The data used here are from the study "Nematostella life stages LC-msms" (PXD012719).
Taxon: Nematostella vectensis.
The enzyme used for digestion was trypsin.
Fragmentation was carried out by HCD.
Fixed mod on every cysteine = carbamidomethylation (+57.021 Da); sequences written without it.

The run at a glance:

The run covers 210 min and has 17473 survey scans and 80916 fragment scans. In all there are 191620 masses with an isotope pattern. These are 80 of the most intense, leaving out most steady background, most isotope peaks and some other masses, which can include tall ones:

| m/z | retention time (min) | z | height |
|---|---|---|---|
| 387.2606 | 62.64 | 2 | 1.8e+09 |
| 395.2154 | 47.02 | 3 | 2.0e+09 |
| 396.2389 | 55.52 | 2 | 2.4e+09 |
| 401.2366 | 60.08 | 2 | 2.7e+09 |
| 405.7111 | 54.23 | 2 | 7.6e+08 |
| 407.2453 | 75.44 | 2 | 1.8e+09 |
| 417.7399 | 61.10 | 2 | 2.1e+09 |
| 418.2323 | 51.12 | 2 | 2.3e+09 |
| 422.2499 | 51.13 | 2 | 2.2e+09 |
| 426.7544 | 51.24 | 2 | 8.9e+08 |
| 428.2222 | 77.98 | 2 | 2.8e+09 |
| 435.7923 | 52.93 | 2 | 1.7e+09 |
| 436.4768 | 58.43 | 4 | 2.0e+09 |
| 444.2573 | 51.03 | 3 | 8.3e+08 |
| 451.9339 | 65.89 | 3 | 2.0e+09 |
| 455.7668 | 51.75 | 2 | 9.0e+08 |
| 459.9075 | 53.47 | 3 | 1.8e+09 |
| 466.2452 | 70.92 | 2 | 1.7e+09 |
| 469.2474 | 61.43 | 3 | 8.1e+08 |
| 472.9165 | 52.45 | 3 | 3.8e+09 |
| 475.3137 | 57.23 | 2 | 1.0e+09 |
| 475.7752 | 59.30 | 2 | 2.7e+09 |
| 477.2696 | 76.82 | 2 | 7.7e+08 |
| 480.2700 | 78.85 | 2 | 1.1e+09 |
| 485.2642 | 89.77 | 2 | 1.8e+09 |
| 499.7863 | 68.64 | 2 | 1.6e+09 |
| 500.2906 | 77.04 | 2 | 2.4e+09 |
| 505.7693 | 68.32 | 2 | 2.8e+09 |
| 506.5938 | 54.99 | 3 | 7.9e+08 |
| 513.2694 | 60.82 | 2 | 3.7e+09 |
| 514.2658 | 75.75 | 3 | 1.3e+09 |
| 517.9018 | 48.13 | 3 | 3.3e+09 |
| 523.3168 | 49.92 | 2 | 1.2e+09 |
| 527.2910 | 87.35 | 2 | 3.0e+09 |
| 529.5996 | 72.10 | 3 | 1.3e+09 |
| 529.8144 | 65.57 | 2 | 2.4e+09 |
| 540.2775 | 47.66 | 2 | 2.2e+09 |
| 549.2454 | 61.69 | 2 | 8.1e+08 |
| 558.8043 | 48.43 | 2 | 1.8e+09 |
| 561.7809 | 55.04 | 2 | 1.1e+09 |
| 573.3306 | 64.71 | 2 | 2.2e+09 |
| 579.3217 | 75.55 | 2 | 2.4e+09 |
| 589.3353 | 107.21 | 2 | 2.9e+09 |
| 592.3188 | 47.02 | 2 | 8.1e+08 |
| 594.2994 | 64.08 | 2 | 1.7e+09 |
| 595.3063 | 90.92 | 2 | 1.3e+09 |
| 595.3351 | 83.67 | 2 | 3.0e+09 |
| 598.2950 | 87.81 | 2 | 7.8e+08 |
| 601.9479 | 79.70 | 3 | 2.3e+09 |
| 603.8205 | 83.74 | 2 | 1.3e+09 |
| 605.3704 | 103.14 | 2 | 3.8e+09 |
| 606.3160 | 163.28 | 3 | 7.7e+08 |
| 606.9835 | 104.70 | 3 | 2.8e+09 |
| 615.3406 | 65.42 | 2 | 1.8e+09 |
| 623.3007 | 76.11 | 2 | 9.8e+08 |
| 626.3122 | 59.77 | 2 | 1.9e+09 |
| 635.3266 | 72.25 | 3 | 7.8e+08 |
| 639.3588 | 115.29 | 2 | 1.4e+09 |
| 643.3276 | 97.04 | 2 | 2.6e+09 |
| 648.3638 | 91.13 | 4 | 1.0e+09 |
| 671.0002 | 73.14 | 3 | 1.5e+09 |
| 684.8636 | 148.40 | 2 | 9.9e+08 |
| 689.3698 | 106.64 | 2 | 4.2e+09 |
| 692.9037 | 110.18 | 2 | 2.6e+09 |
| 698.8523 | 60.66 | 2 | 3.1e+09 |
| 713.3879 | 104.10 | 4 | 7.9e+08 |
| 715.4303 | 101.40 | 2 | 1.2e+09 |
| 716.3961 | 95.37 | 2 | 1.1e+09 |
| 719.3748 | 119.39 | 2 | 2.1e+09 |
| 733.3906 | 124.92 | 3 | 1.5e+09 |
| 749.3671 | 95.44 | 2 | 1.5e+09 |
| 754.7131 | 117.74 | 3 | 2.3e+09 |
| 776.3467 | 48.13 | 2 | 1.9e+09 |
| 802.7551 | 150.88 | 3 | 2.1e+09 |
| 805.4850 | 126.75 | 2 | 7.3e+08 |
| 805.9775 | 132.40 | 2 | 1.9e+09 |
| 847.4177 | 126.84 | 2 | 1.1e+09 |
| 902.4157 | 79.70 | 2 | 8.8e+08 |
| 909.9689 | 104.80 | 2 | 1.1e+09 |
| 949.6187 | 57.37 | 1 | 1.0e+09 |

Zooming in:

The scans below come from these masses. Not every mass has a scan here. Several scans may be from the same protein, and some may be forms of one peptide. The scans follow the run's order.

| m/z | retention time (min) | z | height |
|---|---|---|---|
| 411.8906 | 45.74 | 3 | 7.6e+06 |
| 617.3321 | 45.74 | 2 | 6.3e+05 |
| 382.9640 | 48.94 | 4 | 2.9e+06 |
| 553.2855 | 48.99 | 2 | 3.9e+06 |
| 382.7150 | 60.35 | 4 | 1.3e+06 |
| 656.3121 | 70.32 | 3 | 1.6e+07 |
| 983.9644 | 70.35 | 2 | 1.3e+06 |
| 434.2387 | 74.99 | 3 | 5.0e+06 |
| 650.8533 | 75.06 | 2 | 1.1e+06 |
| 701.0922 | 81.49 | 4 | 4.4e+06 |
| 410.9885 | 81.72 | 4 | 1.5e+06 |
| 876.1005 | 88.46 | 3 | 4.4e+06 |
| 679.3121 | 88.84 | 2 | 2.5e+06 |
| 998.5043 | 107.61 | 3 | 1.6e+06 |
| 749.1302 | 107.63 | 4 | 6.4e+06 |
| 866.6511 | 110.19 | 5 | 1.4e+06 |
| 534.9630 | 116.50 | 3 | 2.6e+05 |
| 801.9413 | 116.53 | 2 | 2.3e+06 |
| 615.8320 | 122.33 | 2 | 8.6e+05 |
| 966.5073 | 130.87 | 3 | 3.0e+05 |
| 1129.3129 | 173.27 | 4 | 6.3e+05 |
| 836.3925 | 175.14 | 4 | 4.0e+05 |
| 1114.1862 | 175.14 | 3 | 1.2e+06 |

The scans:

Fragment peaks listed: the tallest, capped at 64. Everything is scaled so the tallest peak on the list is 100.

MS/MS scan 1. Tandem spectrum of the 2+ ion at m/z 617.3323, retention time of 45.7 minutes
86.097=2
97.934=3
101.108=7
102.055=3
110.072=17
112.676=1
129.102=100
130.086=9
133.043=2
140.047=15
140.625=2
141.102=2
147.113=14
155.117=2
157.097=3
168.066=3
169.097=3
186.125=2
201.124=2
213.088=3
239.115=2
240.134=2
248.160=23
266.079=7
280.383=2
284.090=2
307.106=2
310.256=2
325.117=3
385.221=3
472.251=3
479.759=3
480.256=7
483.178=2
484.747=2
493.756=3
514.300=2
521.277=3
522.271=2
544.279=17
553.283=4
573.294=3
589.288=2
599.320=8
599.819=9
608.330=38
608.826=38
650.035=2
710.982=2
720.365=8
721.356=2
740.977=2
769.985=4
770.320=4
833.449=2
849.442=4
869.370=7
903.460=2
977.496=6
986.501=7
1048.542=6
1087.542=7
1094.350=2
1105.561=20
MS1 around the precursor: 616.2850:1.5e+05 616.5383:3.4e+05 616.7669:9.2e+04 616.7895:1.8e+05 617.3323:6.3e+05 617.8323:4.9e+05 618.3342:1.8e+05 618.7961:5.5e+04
Sequence: KGAGSIFTSHTK (prob. 99%)
From: Large ribosomal subunit protein uL2 (NEMVEDRAFT_v1g234970, A7S5T9)
Assigned peaks: 147.113 -> y1, 248.160 -> y2, 385.221 -> y3, 472.251 -> y4, 573.294 -> y5, 720.365 -> y6, 833.449 -> y7, 977.496 -> y9, 1048.542 -> y10, 1105.561 -> y11, 553.283 -> y11++, 186.125 -> b2, 514.300 -> b6, 849.442 -> b9, 986.501 -> b10, 493.756 -> b10++, 1087.542 -> b11, 544.279 -> b11++, 129.102 -> y1-H2O, 130.086 -> y1-NH3, 903.460 -> y8-NH3, 480.256 -> y9-H2O++, 169.097 -> b2-NH3, 240.134 -> b3-NH3, 484.747 -> b10-H2O++, 101.108 -> a1, 608.330 -> parent-H2O++, 608.826 -> parent-NH3++, 201.124 -> SI internal, 239.115 -> HT internal, 86.097 -> L/I immonium, 110.072 -> H immonium

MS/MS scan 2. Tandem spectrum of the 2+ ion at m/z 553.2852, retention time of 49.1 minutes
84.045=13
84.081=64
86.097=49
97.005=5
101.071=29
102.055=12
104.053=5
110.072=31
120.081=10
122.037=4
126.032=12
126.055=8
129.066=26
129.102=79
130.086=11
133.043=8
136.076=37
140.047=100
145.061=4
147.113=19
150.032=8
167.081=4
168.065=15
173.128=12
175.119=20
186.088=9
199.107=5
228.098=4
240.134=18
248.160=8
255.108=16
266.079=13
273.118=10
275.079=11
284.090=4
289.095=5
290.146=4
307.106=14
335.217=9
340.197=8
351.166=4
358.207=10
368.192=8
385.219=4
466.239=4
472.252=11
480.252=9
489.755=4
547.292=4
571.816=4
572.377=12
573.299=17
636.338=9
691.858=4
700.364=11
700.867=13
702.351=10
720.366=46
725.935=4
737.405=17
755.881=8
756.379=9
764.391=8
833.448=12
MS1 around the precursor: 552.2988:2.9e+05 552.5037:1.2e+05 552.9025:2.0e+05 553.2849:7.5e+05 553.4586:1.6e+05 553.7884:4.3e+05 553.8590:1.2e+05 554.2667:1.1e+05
Compared with scan 1, this peptide measures about 128.09 Da lighter. The peaks in common include scan 1's y1, y2, y3, y4, y5, y6 and y7.
Sequence: GAGSIFTSHTK (prob. 99%)
From: Large ribosomal subunit protein uL2 (NEMVEDRAFT_v1g234970, A7S5T9)
Assigned peaks: 147.113 -> y1, 248.160 -> y2, 385.219 -> y3, 472.252 -> y4, 573.299 -> y5, 720.366 -> y6, 833.448 -> y7, 129.066 -> b2, 186.088 -> b3, 273.118 -> b4, 129.102 -> y1-H2O, 130.086 -> y1-NH3, 702.351 -> y6-H2O, 480.252 -> y9-H2O++, 255.108 -> b4-H2O, 368.192 -> b5-H2O, 101.071 -> a2, 84.081 -> K-NH3 immonium, 86.097 -> L/I immonium, 110.072 -> H immonium, 120.081 -> F immonium

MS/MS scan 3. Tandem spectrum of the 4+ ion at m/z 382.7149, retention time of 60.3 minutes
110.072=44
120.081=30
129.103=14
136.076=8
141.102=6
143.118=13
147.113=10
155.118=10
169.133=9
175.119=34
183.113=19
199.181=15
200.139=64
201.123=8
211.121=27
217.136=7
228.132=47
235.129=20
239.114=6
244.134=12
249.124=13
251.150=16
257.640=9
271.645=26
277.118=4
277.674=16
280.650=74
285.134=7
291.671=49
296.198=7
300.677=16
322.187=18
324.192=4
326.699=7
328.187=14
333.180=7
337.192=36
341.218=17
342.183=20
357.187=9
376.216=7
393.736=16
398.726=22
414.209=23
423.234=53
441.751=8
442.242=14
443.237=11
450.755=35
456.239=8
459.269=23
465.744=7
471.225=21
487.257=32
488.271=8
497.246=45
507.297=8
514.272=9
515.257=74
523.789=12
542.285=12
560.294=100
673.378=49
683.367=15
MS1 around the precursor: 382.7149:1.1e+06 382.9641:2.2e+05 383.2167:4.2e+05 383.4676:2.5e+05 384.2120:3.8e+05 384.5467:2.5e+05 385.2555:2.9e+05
Sequence: AREGTINLIHTFR (prob. 99%)
From: Arp2/3 complex 34 kDa subunit (NEMVEDRAFT_v1g241492, A7RY65)
Assigned peaks: 175.119 -> y1, 322.187 -> y2, 423.234 -> y3, 560.294 -> y4, 280.650 -> y4++, 673.378 -> y5, 337.192 -> y5++, 393.736 -> y6++, 450.755 -> y7++, 507.297 -> y8++, 357.187 -> b3, 414.209 -> b4, 515.257 -> b5, 542.285 -> y4-H2O, 271.645 -> y4-H2O++, 328.187 -> y5-H2O++, 441.751 -> y7-H2O++, 442.242 -> y7-NH3++, 211.121 -> b2-NH3, 497.246 -> b5-H2O, 249.124 -> b5-H2O++, 200.139 -> IN-CO internal, 228.132 -> IN internal, 239.114 -> HT internal, 251.150 -> IH internal, 341.218 -> INL internal, 110.072 -> H immonium, 120.081 -> F immonium

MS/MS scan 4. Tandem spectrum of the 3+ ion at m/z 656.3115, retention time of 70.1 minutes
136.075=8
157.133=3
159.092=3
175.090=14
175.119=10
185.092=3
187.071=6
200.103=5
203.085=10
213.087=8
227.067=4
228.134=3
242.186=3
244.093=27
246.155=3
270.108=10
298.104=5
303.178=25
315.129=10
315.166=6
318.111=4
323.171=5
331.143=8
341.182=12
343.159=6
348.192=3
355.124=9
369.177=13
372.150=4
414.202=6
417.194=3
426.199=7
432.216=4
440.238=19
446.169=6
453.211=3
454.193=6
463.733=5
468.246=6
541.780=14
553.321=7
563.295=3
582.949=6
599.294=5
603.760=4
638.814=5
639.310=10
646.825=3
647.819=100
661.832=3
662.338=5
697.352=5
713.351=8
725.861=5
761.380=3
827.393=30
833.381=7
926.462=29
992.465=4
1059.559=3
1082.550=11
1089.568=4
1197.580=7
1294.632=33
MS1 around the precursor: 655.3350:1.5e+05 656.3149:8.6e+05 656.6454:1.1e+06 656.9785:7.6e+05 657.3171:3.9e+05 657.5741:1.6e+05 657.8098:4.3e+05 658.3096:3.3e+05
Sequence: MAQDAGVPDGVVNCIHGAR (prob. 99%)
From: methylmalonate-semialdehyde dehydrogenase (CoA acylating) (NEMVEDRAFT_v1g177644, A7RGP1)
Assigned peaks: 175.119 -> y1, 246.155 -> y2, 303.178 -> y3, 440.238 -> y4, 553.321 -> y5, 713.351 -> y6, 827.393 -> y7, 414.202 -> y7++, 926.462 -> y8, 463.733 -> y8++, 1082.550 -> y10, 541.780 -> y10++, 1197.580 -> y11, 599.294 -> y11++, 1294.632 -> y12, 647.819 -> y12++, 697.352 -> y13++, 725.861 -> y14++, 761.380 -> y15++, 203.085 -> b2, 331.143 -> b3, 446.169 -> b4, 638.814 -> y12-H2O++, 639.310 -> y12-NH3++, 175.090 -> a2, 185.092 -> PD-CO internal, 187.071 -> DA internal, 200.103 -> AQ internal, 213.087 -> PD internal, 228.134 -> AGV internal, 244.093 -> QD internal, 270.108 -> PDG internal, 315.129 -> AQD internal, 343.159 -> DAGV internal, 369.177 -> GVPD internal, 372.150 -> QDAG internal, 468.246 -> PDGVV internal

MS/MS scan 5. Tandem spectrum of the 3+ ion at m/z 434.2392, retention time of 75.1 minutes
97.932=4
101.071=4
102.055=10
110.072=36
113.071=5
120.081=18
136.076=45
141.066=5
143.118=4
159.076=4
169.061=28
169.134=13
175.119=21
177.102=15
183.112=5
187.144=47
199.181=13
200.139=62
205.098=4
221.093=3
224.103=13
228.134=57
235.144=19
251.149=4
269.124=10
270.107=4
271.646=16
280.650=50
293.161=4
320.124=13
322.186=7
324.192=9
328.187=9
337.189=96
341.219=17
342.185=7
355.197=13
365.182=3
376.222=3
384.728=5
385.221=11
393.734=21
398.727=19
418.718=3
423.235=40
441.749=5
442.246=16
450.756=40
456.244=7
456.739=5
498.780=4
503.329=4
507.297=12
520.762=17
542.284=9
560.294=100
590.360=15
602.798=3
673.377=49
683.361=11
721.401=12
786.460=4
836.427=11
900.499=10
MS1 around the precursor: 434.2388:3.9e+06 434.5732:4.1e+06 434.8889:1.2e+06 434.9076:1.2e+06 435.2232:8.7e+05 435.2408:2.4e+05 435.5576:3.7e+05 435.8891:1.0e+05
Relative to scan 3, this peptide measures about 227.13 Da lighter. Recurring here: that scan's y3, y4, y4++, y5, y5++, y6++, y7++ and y8++.
Sequence: EGTINLIHTFR (prob. 99%)
From: Arp2/3 complex 34 kDa subunit (NEMVEDRAFT_v1g241492, A7RY65)
Assigned peaks: 175.119 -> y1, 322.186 -> y2, 423.235 -> y3, 560.294 -> y4, 280.650 -> y4++, 673.377 -> y5, 337.189 -> y5++, 786.460 -> y6, 393.734 -> y6++, 900.499 -> y7, 450.756 -> y7++, 507.297 -> y8++, 542.284 -> y4-H2O, 271.646 -> y4-H2O++, 328.187 -> y5-H2O++, 384.728 -> y6-H2O++, 385.221 -> y6-NH3++, 441.749 -> y7-H2O++, 442.246 -> y7-NH3++, 498.780 -> y8-NH3++, 169.061 -> b2-H2O, 270.107 -> b3-H2O, 102.055 -> a1, 159.076 -> a2, 200.139 -> IN-CO internal, 228.134 -> IN internal, 251.149 -> IH internal, 341.219 -> INL internal, 110.072 -> H immonium, 120.081 -> F immonium

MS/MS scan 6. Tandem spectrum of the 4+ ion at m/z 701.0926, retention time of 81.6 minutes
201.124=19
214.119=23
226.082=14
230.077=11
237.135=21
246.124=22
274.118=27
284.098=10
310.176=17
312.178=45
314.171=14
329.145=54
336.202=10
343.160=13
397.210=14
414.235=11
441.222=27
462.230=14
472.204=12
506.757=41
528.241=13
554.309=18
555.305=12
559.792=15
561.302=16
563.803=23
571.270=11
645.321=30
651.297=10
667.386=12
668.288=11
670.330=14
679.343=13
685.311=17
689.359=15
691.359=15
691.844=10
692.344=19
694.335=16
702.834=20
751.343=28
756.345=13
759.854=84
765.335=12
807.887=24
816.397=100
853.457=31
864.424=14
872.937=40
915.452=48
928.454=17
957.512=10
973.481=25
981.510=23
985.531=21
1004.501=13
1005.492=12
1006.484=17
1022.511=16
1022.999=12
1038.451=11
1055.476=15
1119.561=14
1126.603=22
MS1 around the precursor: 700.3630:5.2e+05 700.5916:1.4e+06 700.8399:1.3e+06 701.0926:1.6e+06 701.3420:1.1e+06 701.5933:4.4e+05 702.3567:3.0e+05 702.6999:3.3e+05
Sequence: VHVEFSDEKDSITLEGPPEQVESAR via the M+3 peak (prob. 90%)
From: K Homology domain-containing protein (NEMVEDRAFT_v1g211503, A7SFJ6)
Assigned peaks: 462.230 -> y4, 561.302 -> y5, 689.359 -> y6, 915.452 -> y8, 506.757 -> y9++, 864.424 -> y16++, 237.135 -> b2, 336.202 -> b3, 685.311 -> b12-NH3++

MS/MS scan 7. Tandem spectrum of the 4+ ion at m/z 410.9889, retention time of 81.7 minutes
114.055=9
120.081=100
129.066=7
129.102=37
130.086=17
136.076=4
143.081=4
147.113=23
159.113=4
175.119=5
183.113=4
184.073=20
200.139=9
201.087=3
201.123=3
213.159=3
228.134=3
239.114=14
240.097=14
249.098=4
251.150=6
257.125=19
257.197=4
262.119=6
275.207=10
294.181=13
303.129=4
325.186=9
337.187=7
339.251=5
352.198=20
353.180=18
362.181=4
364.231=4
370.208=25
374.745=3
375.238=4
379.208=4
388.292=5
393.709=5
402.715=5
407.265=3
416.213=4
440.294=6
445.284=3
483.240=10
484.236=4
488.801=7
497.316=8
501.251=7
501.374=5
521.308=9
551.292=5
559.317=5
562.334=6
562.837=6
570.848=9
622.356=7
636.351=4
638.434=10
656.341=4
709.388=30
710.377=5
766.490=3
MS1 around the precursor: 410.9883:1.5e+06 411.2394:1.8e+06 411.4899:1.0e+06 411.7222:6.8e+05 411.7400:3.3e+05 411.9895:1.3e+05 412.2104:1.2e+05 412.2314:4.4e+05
Sequence: QQIMFNLQHLIKK (prob. 99%)
From: methylmalonate-semialdehyde dehydrogenase (CoA acylating) (NEMVEDRAFT_v1g177644, A7RGP1)
Assigned peaks: 147.113 -> y1, 275.207 -> y2, 388.292 -> y3, 501.374 -> y4, 638.434 -> y5, 766.490 -> y6, 440.294 -> y7++, 497.316 -> y8++, 570.848 -> y9++, 257.125 -> b2, 370.208 -> b3, 501.251 -> b4, 129.102 -> y1-H2O, 130.086 -> y1-NH3, 257.197 -> y2-H2O, 375.238 -> y6-NH3++, 488.801 -> y8-NH3++, 562.334 -> y9-NH3++, 239.114 -> b2-H2O, 240.097 -> b2-NH3, 352.198 -> b3-H2O, 353.180 -> b3-NH3, 483.240 -> b4-H2O, 200.139 -> NL-CO internal, 228.134 -> NL internal, 251.150 -> HL internal, 262.119 -> FN internal, 364.231 -> HLI internal, 379.208 -> LQH internal, 120.081 -> F immonium, 562.837 -> y9-NH3++ M+1

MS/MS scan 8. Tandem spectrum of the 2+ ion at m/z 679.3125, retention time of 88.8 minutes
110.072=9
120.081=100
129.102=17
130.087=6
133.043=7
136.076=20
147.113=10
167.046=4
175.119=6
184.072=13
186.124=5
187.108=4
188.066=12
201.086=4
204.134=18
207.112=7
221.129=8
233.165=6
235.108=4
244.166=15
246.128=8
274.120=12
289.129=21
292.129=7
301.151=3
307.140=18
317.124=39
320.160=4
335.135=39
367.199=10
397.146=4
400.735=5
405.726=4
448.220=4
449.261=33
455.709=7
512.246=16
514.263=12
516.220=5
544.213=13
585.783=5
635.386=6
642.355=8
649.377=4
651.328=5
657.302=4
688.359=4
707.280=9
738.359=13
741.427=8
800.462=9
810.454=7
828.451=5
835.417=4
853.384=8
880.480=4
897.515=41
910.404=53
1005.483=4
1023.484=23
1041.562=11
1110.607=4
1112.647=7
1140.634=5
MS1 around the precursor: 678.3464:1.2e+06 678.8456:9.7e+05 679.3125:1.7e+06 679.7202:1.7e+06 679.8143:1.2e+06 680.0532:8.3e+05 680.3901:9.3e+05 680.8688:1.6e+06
Sequence: (+43.01)-GSFLGDSHFYGK (prob. 85%); else anything else (prob. 15%)
From: methylmalonate-semialdehyde dehydrogenase (CoA acylating) (NEMVEDRAFT_v1g177644, A7RGP1)
Assigned peaks: 147.113 -> y1, 204.134 -> y2, 367.199 -> y3, 514.263 -> y4, 651.328 -> y5, 738.359 -> y6, 853.384 -> y7, 910.404 -> y8, 455.709 -> y8++, 1023.484 -> y9, 512.246 -> y9++, 585.783 -> y10++, 188.066 -> b2, 335.135 -> b3, 448.220 -> b4, 129.102 -> y1-H2O, 130.087 -> y1-NH3, 186.124 -> y2-H2O, 187.108 -> y2-NH3, 1005.483 -> y9-H2O, 317.124 -> b3-H2O, 307.140 -> a3, 207.112 -> SF-CO internal, 235.108 -> SF internal, 397.146 -> GDSH internal, 110.072 -> H immonium, 120.081 -> F immonium, 136.076 -> Y immonium

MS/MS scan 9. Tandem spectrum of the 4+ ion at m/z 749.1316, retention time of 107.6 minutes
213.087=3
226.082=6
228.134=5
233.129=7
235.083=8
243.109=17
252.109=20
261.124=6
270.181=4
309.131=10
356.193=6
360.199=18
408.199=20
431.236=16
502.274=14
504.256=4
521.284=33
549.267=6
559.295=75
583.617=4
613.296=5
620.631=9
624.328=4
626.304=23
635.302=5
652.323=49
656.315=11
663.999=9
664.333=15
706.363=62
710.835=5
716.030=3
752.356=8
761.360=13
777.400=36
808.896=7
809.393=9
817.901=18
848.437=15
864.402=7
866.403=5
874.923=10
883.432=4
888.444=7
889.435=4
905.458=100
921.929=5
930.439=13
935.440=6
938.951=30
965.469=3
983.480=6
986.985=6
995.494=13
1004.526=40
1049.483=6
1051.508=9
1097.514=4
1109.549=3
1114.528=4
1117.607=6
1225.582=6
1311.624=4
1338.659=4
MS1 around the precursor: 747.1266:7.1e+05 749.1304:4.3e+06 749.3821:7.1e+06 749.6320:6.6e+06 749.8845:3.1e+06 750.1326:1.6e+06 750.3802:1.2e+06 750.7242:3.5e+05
Sequence: NHGVIMPDANKENTINQLVGAAFGAAGQR (prob. 99%)
From: methylmalonate-semialdehyde dehydrogenase (CoA acylating) (NEMVEDRAFT_v1g177644, A7RGP1)
Assigned peaks: 360.199 -> y3, 431.236 -> y4, 502.274 -> y5, 559.295 -> y6, 706.363 -> y7, 777.400 -> y8, 848.437 -> y9, 905.458 -> y10, 1004.526 -> y11, 1117.607 -> y12, 252.109 -> b2, 309.131 -> b3, 408.199 -> b4, 521.284 -> b5, 652.323 -> b6, 864.402 -> b8, 935.440 -> b9, 1049.483 -> b10, 710.835 -> b13++, 761.360 -> b14++, 817.901 -> b15++, 874.923 -> b16++, 583.617 -> b16+++, 938.951 -> b17++, 626.304 -> b17+++, 995.494 -> b18++, 663.999 -> b18+++, 716.030 -> b20+++, 235.083 -> b2-NH3, 504.256 -> b5-NH3, 635.302 -> b6-NH3, 752.356 -> b14-H2O++, 808.896 -> b15-H2O++, 809.393 -> b15-NH3++, 866.403 -> b16-NH3++, 930.439 -> b17-NH3++, 986.985 -> b18-NH3++, 624.328 -> a6, 213.087 -> PD internal, 228.134 -> IN internal, 243.109 -> NQ internal, 270.181 -> GVI internal, 356.193 -> INQ internal, 664.333 -> b18+++ M+1

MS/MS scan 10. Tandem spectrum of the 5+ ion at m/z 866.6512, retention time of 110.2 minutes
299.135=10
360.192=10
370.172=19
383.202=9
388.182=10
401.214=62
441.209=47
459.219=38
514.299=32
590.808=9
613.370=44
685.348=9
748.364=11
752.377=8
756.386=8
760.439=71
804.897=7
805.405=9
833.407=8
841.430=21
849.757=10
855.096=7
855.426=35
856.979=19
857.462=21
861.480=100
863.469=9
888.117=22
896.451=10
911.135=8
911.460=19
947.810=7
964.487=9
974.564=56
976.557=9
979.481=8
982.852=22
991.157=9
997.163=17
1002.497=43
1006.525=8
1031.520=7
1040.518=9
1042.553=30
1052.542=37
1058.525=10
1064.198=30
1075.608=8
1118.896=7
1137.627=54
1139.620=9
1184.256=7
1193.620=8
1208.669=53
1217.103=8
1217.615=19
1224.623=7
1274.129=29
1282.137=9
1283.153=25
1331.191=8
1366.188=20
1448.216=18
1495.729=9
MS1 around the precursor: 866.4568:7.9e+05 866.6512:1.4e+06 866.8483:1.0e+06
Sequence: ASQTAPQVLFSHKDPPRELQGTGASTGENIAYITFVLEPR via the M+3 peak (prob. 75%); else ASQTAPQ(+0.98)VLFSHKDPPRELQGTGASTGENIAYITFVLEPR via the M+2 peak (prob. 10%); else anything else (prob. 15%)
From: Arp2/3 complex 34 kDa subunit (NEMVEDRAFT_v1g241492, A7RY65)
Assigned peaks for the first candidate: 401.214 -> y3, 514.299 -> y4, 613.370 -> y5, 760.439 -> y6, 861.480 -> y7, 974.564 -> y8, 1137.627 -> y9, 1208.669 -> y10, 388.182 -> b4, 459.219 -> b5, 964.487 -> b28+++, 1002.497 -> b29+++, 383.202 -> y3-H2O, 896.451 -> y16-H2O++, 1224.623 -> y23-H2O++, 370.172 -> b4-H2O, 441.209 -> b5-H2O

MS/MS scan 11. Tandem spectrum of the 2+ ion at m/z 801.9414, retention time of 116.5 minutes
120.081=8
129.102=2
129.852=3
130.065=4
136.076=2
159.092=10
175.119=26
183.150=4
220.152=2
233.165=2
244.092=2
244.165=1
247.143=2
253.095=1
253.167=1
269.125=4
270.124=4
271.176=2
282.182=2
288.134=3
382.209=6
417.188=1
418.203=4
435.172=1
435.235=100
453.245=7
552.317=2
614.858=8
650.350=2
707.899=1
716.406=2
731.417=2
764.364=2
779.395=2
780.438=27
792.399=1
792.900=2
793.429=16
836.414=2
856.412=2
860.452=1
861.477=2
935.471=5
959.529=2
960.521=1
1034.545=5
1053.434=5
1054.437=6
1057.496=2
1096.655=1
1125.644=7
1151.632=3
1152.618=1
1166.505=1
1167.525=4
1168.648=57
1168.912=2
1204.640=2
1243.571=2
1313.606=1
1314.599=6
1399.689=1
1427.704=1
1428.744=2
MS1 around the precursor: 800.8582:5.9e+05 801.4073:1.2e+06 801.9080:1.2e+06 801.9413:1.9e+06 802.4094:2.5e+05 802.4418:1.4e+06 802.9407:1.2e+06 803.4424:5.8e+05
Sequence: (+43.01)-GAPLAVVVFRDPYR (prob. 85%); else anything else (prob. 15%)
From: Large ribosomal subunit protein uL2 (NEMVEDRAFT_v1g234970, A7S5T9)
Assigned peaks: 175.119 -> y1, 435.235 -> y3, 716.406 -> y12++, 269.125 -> b3, 382.209 -> b4, 453.245 -> b5, 552.317 -> b6, 1168.648 -> b11, 935.471 -> y7-NH3, 1034.545 -> y8-NH3, 1204.640 -> y10-NH3, 707.899 -> y12-NH3++, 1151.632 -> b11-NH3, 793.429 -> parent-NH3++, 247.143 -> VF internal, 282.182 -> APL internal, 120.081 -> F immonium, 136.076 -> Y immonium

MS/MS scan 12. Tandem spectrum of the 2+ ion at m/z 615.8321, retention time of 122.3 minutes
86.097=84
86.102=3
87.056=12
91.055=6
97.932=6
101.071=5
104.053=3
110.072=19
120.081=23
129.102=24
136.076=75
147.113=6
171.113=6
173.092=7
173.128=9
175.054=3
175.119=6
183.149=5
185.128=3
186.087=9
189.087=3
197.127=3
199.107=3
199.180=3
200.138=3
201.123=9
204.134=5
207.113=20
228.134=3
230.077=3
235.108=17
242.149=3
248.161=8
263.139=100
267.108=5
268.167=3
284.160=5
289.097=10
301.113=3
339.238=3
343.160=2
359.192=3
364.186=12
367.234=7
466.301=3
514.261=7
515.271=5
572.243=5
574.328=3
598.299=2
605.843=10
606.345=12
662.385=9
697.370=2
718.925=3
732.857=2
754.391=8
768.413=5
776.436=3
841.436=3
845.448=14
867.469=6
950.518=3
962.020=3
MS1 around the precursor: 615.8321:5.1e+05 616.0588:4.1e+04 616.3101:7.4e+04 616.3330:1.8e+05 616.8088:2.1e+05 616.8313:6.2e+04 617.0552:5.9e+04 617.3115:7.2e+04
Sequence: VPLGVCAGITPF (prob. 99%)
From: methylmalonate-semialdehyde dehydrogenase (CoA acylating) (NEMVEDRAFT_v1g177644, A7RGP1)
Assigned peaks: 263.139 -> y2, 364.186 -> y3, 197.127 -> b2, 367.234 -> b4, 466.301 -> b5, 697.370 -> b7, 754.391 -> b8, 867.469 -> b9, 950.518 -> b10-H2O, 339.238 -> a4, 242.149 -> AGI internal, 268.167 -> PLG internal, 289.097 -> CAG internal, 598.299 -> PLGVCA internal, 86.097 -> L/I immonium, 120.081 -> F immonium

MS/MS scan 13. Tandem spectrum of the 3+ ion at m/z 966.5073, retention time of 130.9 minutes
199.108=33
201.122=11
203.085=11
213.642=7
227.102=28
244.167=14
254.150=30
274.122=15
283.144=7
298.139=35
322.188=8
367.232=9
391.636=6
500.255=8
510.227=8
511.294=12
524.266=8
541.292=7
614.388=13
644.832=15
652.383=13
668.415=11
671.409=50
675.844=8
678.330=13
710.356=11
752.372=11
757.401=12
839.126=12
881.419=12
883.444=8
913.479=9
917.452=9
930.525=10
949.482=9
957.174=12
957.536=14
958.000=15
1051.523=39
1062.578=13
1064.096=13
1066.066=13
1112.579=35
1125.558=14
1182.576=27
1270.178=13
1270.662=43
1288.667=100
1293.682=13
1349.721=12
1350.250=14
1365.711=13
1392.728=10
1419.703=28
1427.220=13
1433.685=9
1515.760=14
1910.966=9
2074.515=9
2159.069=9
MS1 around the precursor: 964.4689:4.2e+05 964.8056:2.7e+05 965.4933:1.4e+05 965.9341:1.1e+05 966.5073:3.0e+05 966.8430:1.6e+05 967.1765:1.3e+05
Sequence: unidentified

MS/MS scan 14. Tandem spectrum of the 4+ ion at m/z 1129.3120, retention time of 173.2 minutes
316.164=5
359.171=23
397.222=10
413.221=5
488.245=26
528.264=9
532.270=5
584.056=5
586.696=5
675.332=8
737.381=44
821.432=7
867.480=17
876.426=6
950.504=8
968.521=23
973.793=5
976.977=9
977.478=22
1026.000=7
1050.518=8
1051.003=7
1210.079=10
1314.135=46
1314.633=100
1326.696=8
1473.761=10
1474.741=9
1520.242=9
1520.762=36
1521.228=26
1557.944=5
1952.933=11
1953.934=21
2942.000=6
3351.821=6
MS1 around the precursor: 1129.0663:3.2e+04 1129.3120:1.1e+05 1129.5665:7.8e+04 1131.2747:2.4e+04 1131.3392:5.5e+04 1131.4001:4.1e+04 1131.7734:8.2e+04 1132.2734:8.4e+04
Sequence: VPLGVCAGITPFNFPAMIPLWMFPMAMVCGNTYVIKPSER via the M+2 peak (prob. 50%); else VPLGVCAGITPFNFPAMIPLWMFPMAMVCGN(+0.98)TYVIKPSER via the M+1 peak (prob. 10%); else anything else (prob. 40%)
From: methylmalonate-semialdehyde dehydrogenase (CoA acylating) (NEMVEDRAFT_v1g177644, A7RGP1), if the peptide is right
Assigned peaks for the first candidate: 488.245 -> y4, 1952.933 -> y17, 976.977 -> y17++, 1050.518 -> y18++, 1314.135 -> y22++, 876.426 -> y22+++, 1520.242 -> y26++, 867.480 -> b9, 968.521 -> b10, 1326.696 -> b13, 1473.761 -> b14, 950.504 -> b10-H2O, 316.164 -> FPA internal, 359.171 -> PFN internal, 397.222 -> PLW internal, 413.221 -> PAMI internal, 528.264 -> PLWM internal, 675.332 -> PLWMF internal, 977.478 -> y17++ M+1, 1314.633 -> y22++ M+1, 1953.934 -> y17 M+1

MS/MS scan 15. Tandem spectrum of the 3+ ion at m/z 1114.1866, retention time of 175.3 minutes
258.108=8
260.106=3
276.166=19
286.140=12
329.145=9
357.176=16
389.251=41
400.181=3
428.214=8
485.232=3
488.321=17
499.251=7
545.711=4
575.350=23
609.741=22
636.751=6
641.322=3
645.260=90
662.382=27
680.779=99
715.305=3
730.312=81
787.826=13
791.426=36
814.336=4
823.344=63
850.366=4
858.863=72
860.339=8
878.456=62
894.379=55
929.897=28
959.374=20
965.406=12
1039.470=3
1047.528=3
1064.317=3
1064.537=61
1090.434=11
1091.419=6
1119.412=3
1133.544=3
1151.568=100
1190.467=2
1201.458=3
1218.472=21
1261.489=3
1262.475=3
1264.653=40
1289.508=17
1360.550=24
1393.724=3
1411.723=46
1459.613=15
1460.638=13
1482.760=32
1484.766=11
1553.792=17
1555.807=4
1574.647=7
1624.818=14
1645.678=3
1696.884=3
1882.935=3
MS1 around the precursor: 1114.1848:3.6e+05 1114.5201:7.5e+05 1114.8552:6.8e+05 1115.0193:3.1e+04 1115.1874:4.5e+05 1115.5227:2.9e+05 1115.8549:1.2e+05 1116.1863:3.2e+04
Sequence: PVECTQDEMQAAVDAAAAAFLSWSESSVLTR (prob. 40%); else VPECTQDEMQAAVDAAAAAFLSWSESSVLTR (prob. 35%); else anything else (prob. 25%)
Assigned peaks for the first candidate: 276.166 -> y2, 389.251 -> y3, 488.321 -> y4, 575.350 -> y5, 662.382 -> y6, 791.426 -> y7, 878.456 -> y8, 1064.537 -> y9, 1151.568 -> y10, 1264.653 -> y11, 1411.723 -> y12, 1482.760 -> y13, 1553.792 -> y14, 1624.818 -> y15, 715.305 -> b6, 959.374 -> b8, 1218.472 -> b10, 1289.508 -> b11, 1360.550 -> b12, 1459.613 -> b13, 1574.647 -> b14, 1645.678 -> b15, 1393.724 -> y12-H2O, 1201.458 -> b10-NH3, 258.108 -> DAA internal, 260.106 -> MQ internal, 286.140 -> AVD internal, 329.145 -> DAAA internal, 357.176 -> AAVD internal

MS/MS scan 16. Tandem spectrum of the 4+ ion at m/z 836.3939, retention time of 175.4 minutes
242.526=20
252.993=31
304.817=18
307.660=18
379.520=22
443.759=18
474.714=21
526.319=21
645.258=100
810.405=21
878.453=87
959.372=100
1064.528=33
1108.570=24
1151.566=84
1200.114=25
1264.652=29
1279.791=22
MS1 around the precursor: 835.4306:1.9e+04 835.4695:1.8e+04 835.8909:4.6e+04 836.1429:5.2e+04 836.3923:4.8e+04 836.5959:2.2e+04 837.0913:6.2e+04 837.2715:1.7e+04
Sequence: VPECTQDEMQAAVDAAAAAFLSWSESSVLTR via the M+2 peak (prob. 60%); else anything else (prob. 40%)
From: methylmalonate-semialdehyde dehydrogenase (CoA acylating) (NEMVEDRAFT_v1g177644, A7RGP1), if the peptide is right
Assigned peaks: 878.453 -> y8, 1064.528 -> y9, 1151.566 -> y10, 1264.652 -> y11, 959.372 -> b8

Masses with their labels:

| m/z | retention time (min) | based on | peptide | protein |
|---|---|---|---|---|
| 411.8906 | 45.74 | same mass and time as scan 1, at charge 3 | KGAGSIFTSHTK | Large ribosomal subunit protein uL2 (A7S5T9) |
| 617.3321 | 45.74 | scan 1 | KGAGSIFTSHTK | Large ribosomal subunit protein uL2 (A7S5T9) |
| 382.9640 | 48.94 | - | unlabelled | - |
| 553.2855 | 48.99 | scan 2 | GAGSIFTSHTK | Large ribosomal subunit protein uL2 (A7S5T9) |
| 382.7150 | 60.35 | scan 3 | AREGTINLIHTFR | Arp2/3 complex 34 kDa subunit (A7RY65) |
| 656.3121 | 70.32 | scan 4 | MAQDAGVPDGVVNCIHGAR | methylmalonate-semialdehyde dehydrogenase (CoA acylating) (A7RGP1) |
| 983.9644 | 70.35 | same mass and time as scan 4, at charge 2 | MAQDAGVPDGVVNCIHGAR | methylmalonate-semialdehyde dehydrogenase (CoA acylating) (A7RGP1) |
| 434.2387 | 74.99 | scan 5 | EGTINLIHTFR | Arp2/3 complex 34 kDa subunit (A7RY65) |
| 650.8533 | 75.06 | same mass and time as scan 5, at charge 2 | EGTINLIHTFR | Arp2/3 complex 34 kDa subunit (A7RY65) |
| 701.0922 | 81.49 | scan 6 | VHVEFSDEKDSITLEGPPEQVESAR via the M+3 peak | K Homology domain-containing protein (A7SFJ6) |
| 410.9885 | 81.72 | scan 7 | QQIMFNLQHLIKK | methylmalonate-semialdehyde dehydrogenase (CoA acylating) (A7RGP1) |
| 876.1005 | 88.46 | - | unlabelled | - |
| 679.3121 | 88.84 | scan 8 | (+43.01)-GSFLGDSHFYGK | methylmalonate-semialdehyde dehydrogenase (CoA acylating) (A7RGP1) |
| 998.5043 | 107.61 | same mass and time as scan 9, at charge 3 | NHGVIMPDANKENTINQLVGAAFGAAGQR | methylmalonate-semialdehyde dehydrogenase (CoA acylating) (A7RGP1) |
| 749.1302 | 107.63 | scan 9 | NHGVIMPDANKENTINQLVGAAFGAAGQR | methylmalonate-semialdehyde dehydrogenase (CoA acylating) (A7RGP1) |
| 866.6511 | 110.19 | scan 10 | ASQTAPQVLFSHKDPPRELQGTGASTGENIAYITFVLEPR via the M+3 peak (uncertain) | Arp2/3 complex 34 kDa subunit (A7RY65) |
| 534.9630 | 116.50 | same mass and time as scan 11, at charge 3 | (+43.01)-GAPLAVVVFRDPYR | Large ribosomal subunit protein uL2 (A7S5T9) |
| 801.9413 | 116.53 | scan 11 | (+43.01)-GAPLAVVVFRDPYR | Large ribosomal subunit protein uL2 (A7S5T9) |
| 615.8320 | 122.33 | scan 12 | VPLGVCAGITPF | methylmalonate-semialdehyde dehydrogenase (CoA acylating) (A7RGP1) |
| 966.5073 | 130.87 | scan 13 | unlabelled | - |
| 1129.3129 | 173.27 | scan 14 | VPLGVCAGITPFNFPAMIPLWMFPMAMVCGNTYVIKPSER via the M+2 peak (uncertain) | methylmalonate-semialdehyde dehydrogenase (CoA acylating) (A7RGP1), if the peptide is right |
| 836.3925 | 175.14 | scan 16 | VPECTQDEMQAAVDAAAAAFLSWSESSVLTR via the M+2 peak (uncertain) | methylmalonate-semialdehyde dehydrogenase (CoA acylating) (A7RGP1), if the peptide is right |
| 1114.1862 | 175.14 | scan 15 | PVECTQDEMQAAVDAAAAAFLSWSESSVLTR (only a guess) | - |

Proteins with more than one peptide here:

- Scans 1, 2 and 11: 3 peptides of Large ribosomal subunit protein uL2 (NEMVEDRAFT_v1g234970, A7S5T9). These scans cover residues 10-21 and 55-68 of its 260 residues.
- Scans 3, 5 and 10: 3 peptides of Arp2/3 complex 34 kDa subunit (NEMVEDRAFT_v1g241492, A7RY65). These scans cover residues 189-228 and 234-246 of its 298 residues.
- Scans 4, 7, 8, 9 and 12: 5 peptides of methylmalonate-semialdehyde dehydrogenase (CoA acylating) (NEMVEDRAFT_v1g177644, A7RGP1). These scans cover residues 98-110, 170-181, 220-238, 284-312 and 485-496 of its 530 residues. Scans 14 and 16 may belong here too.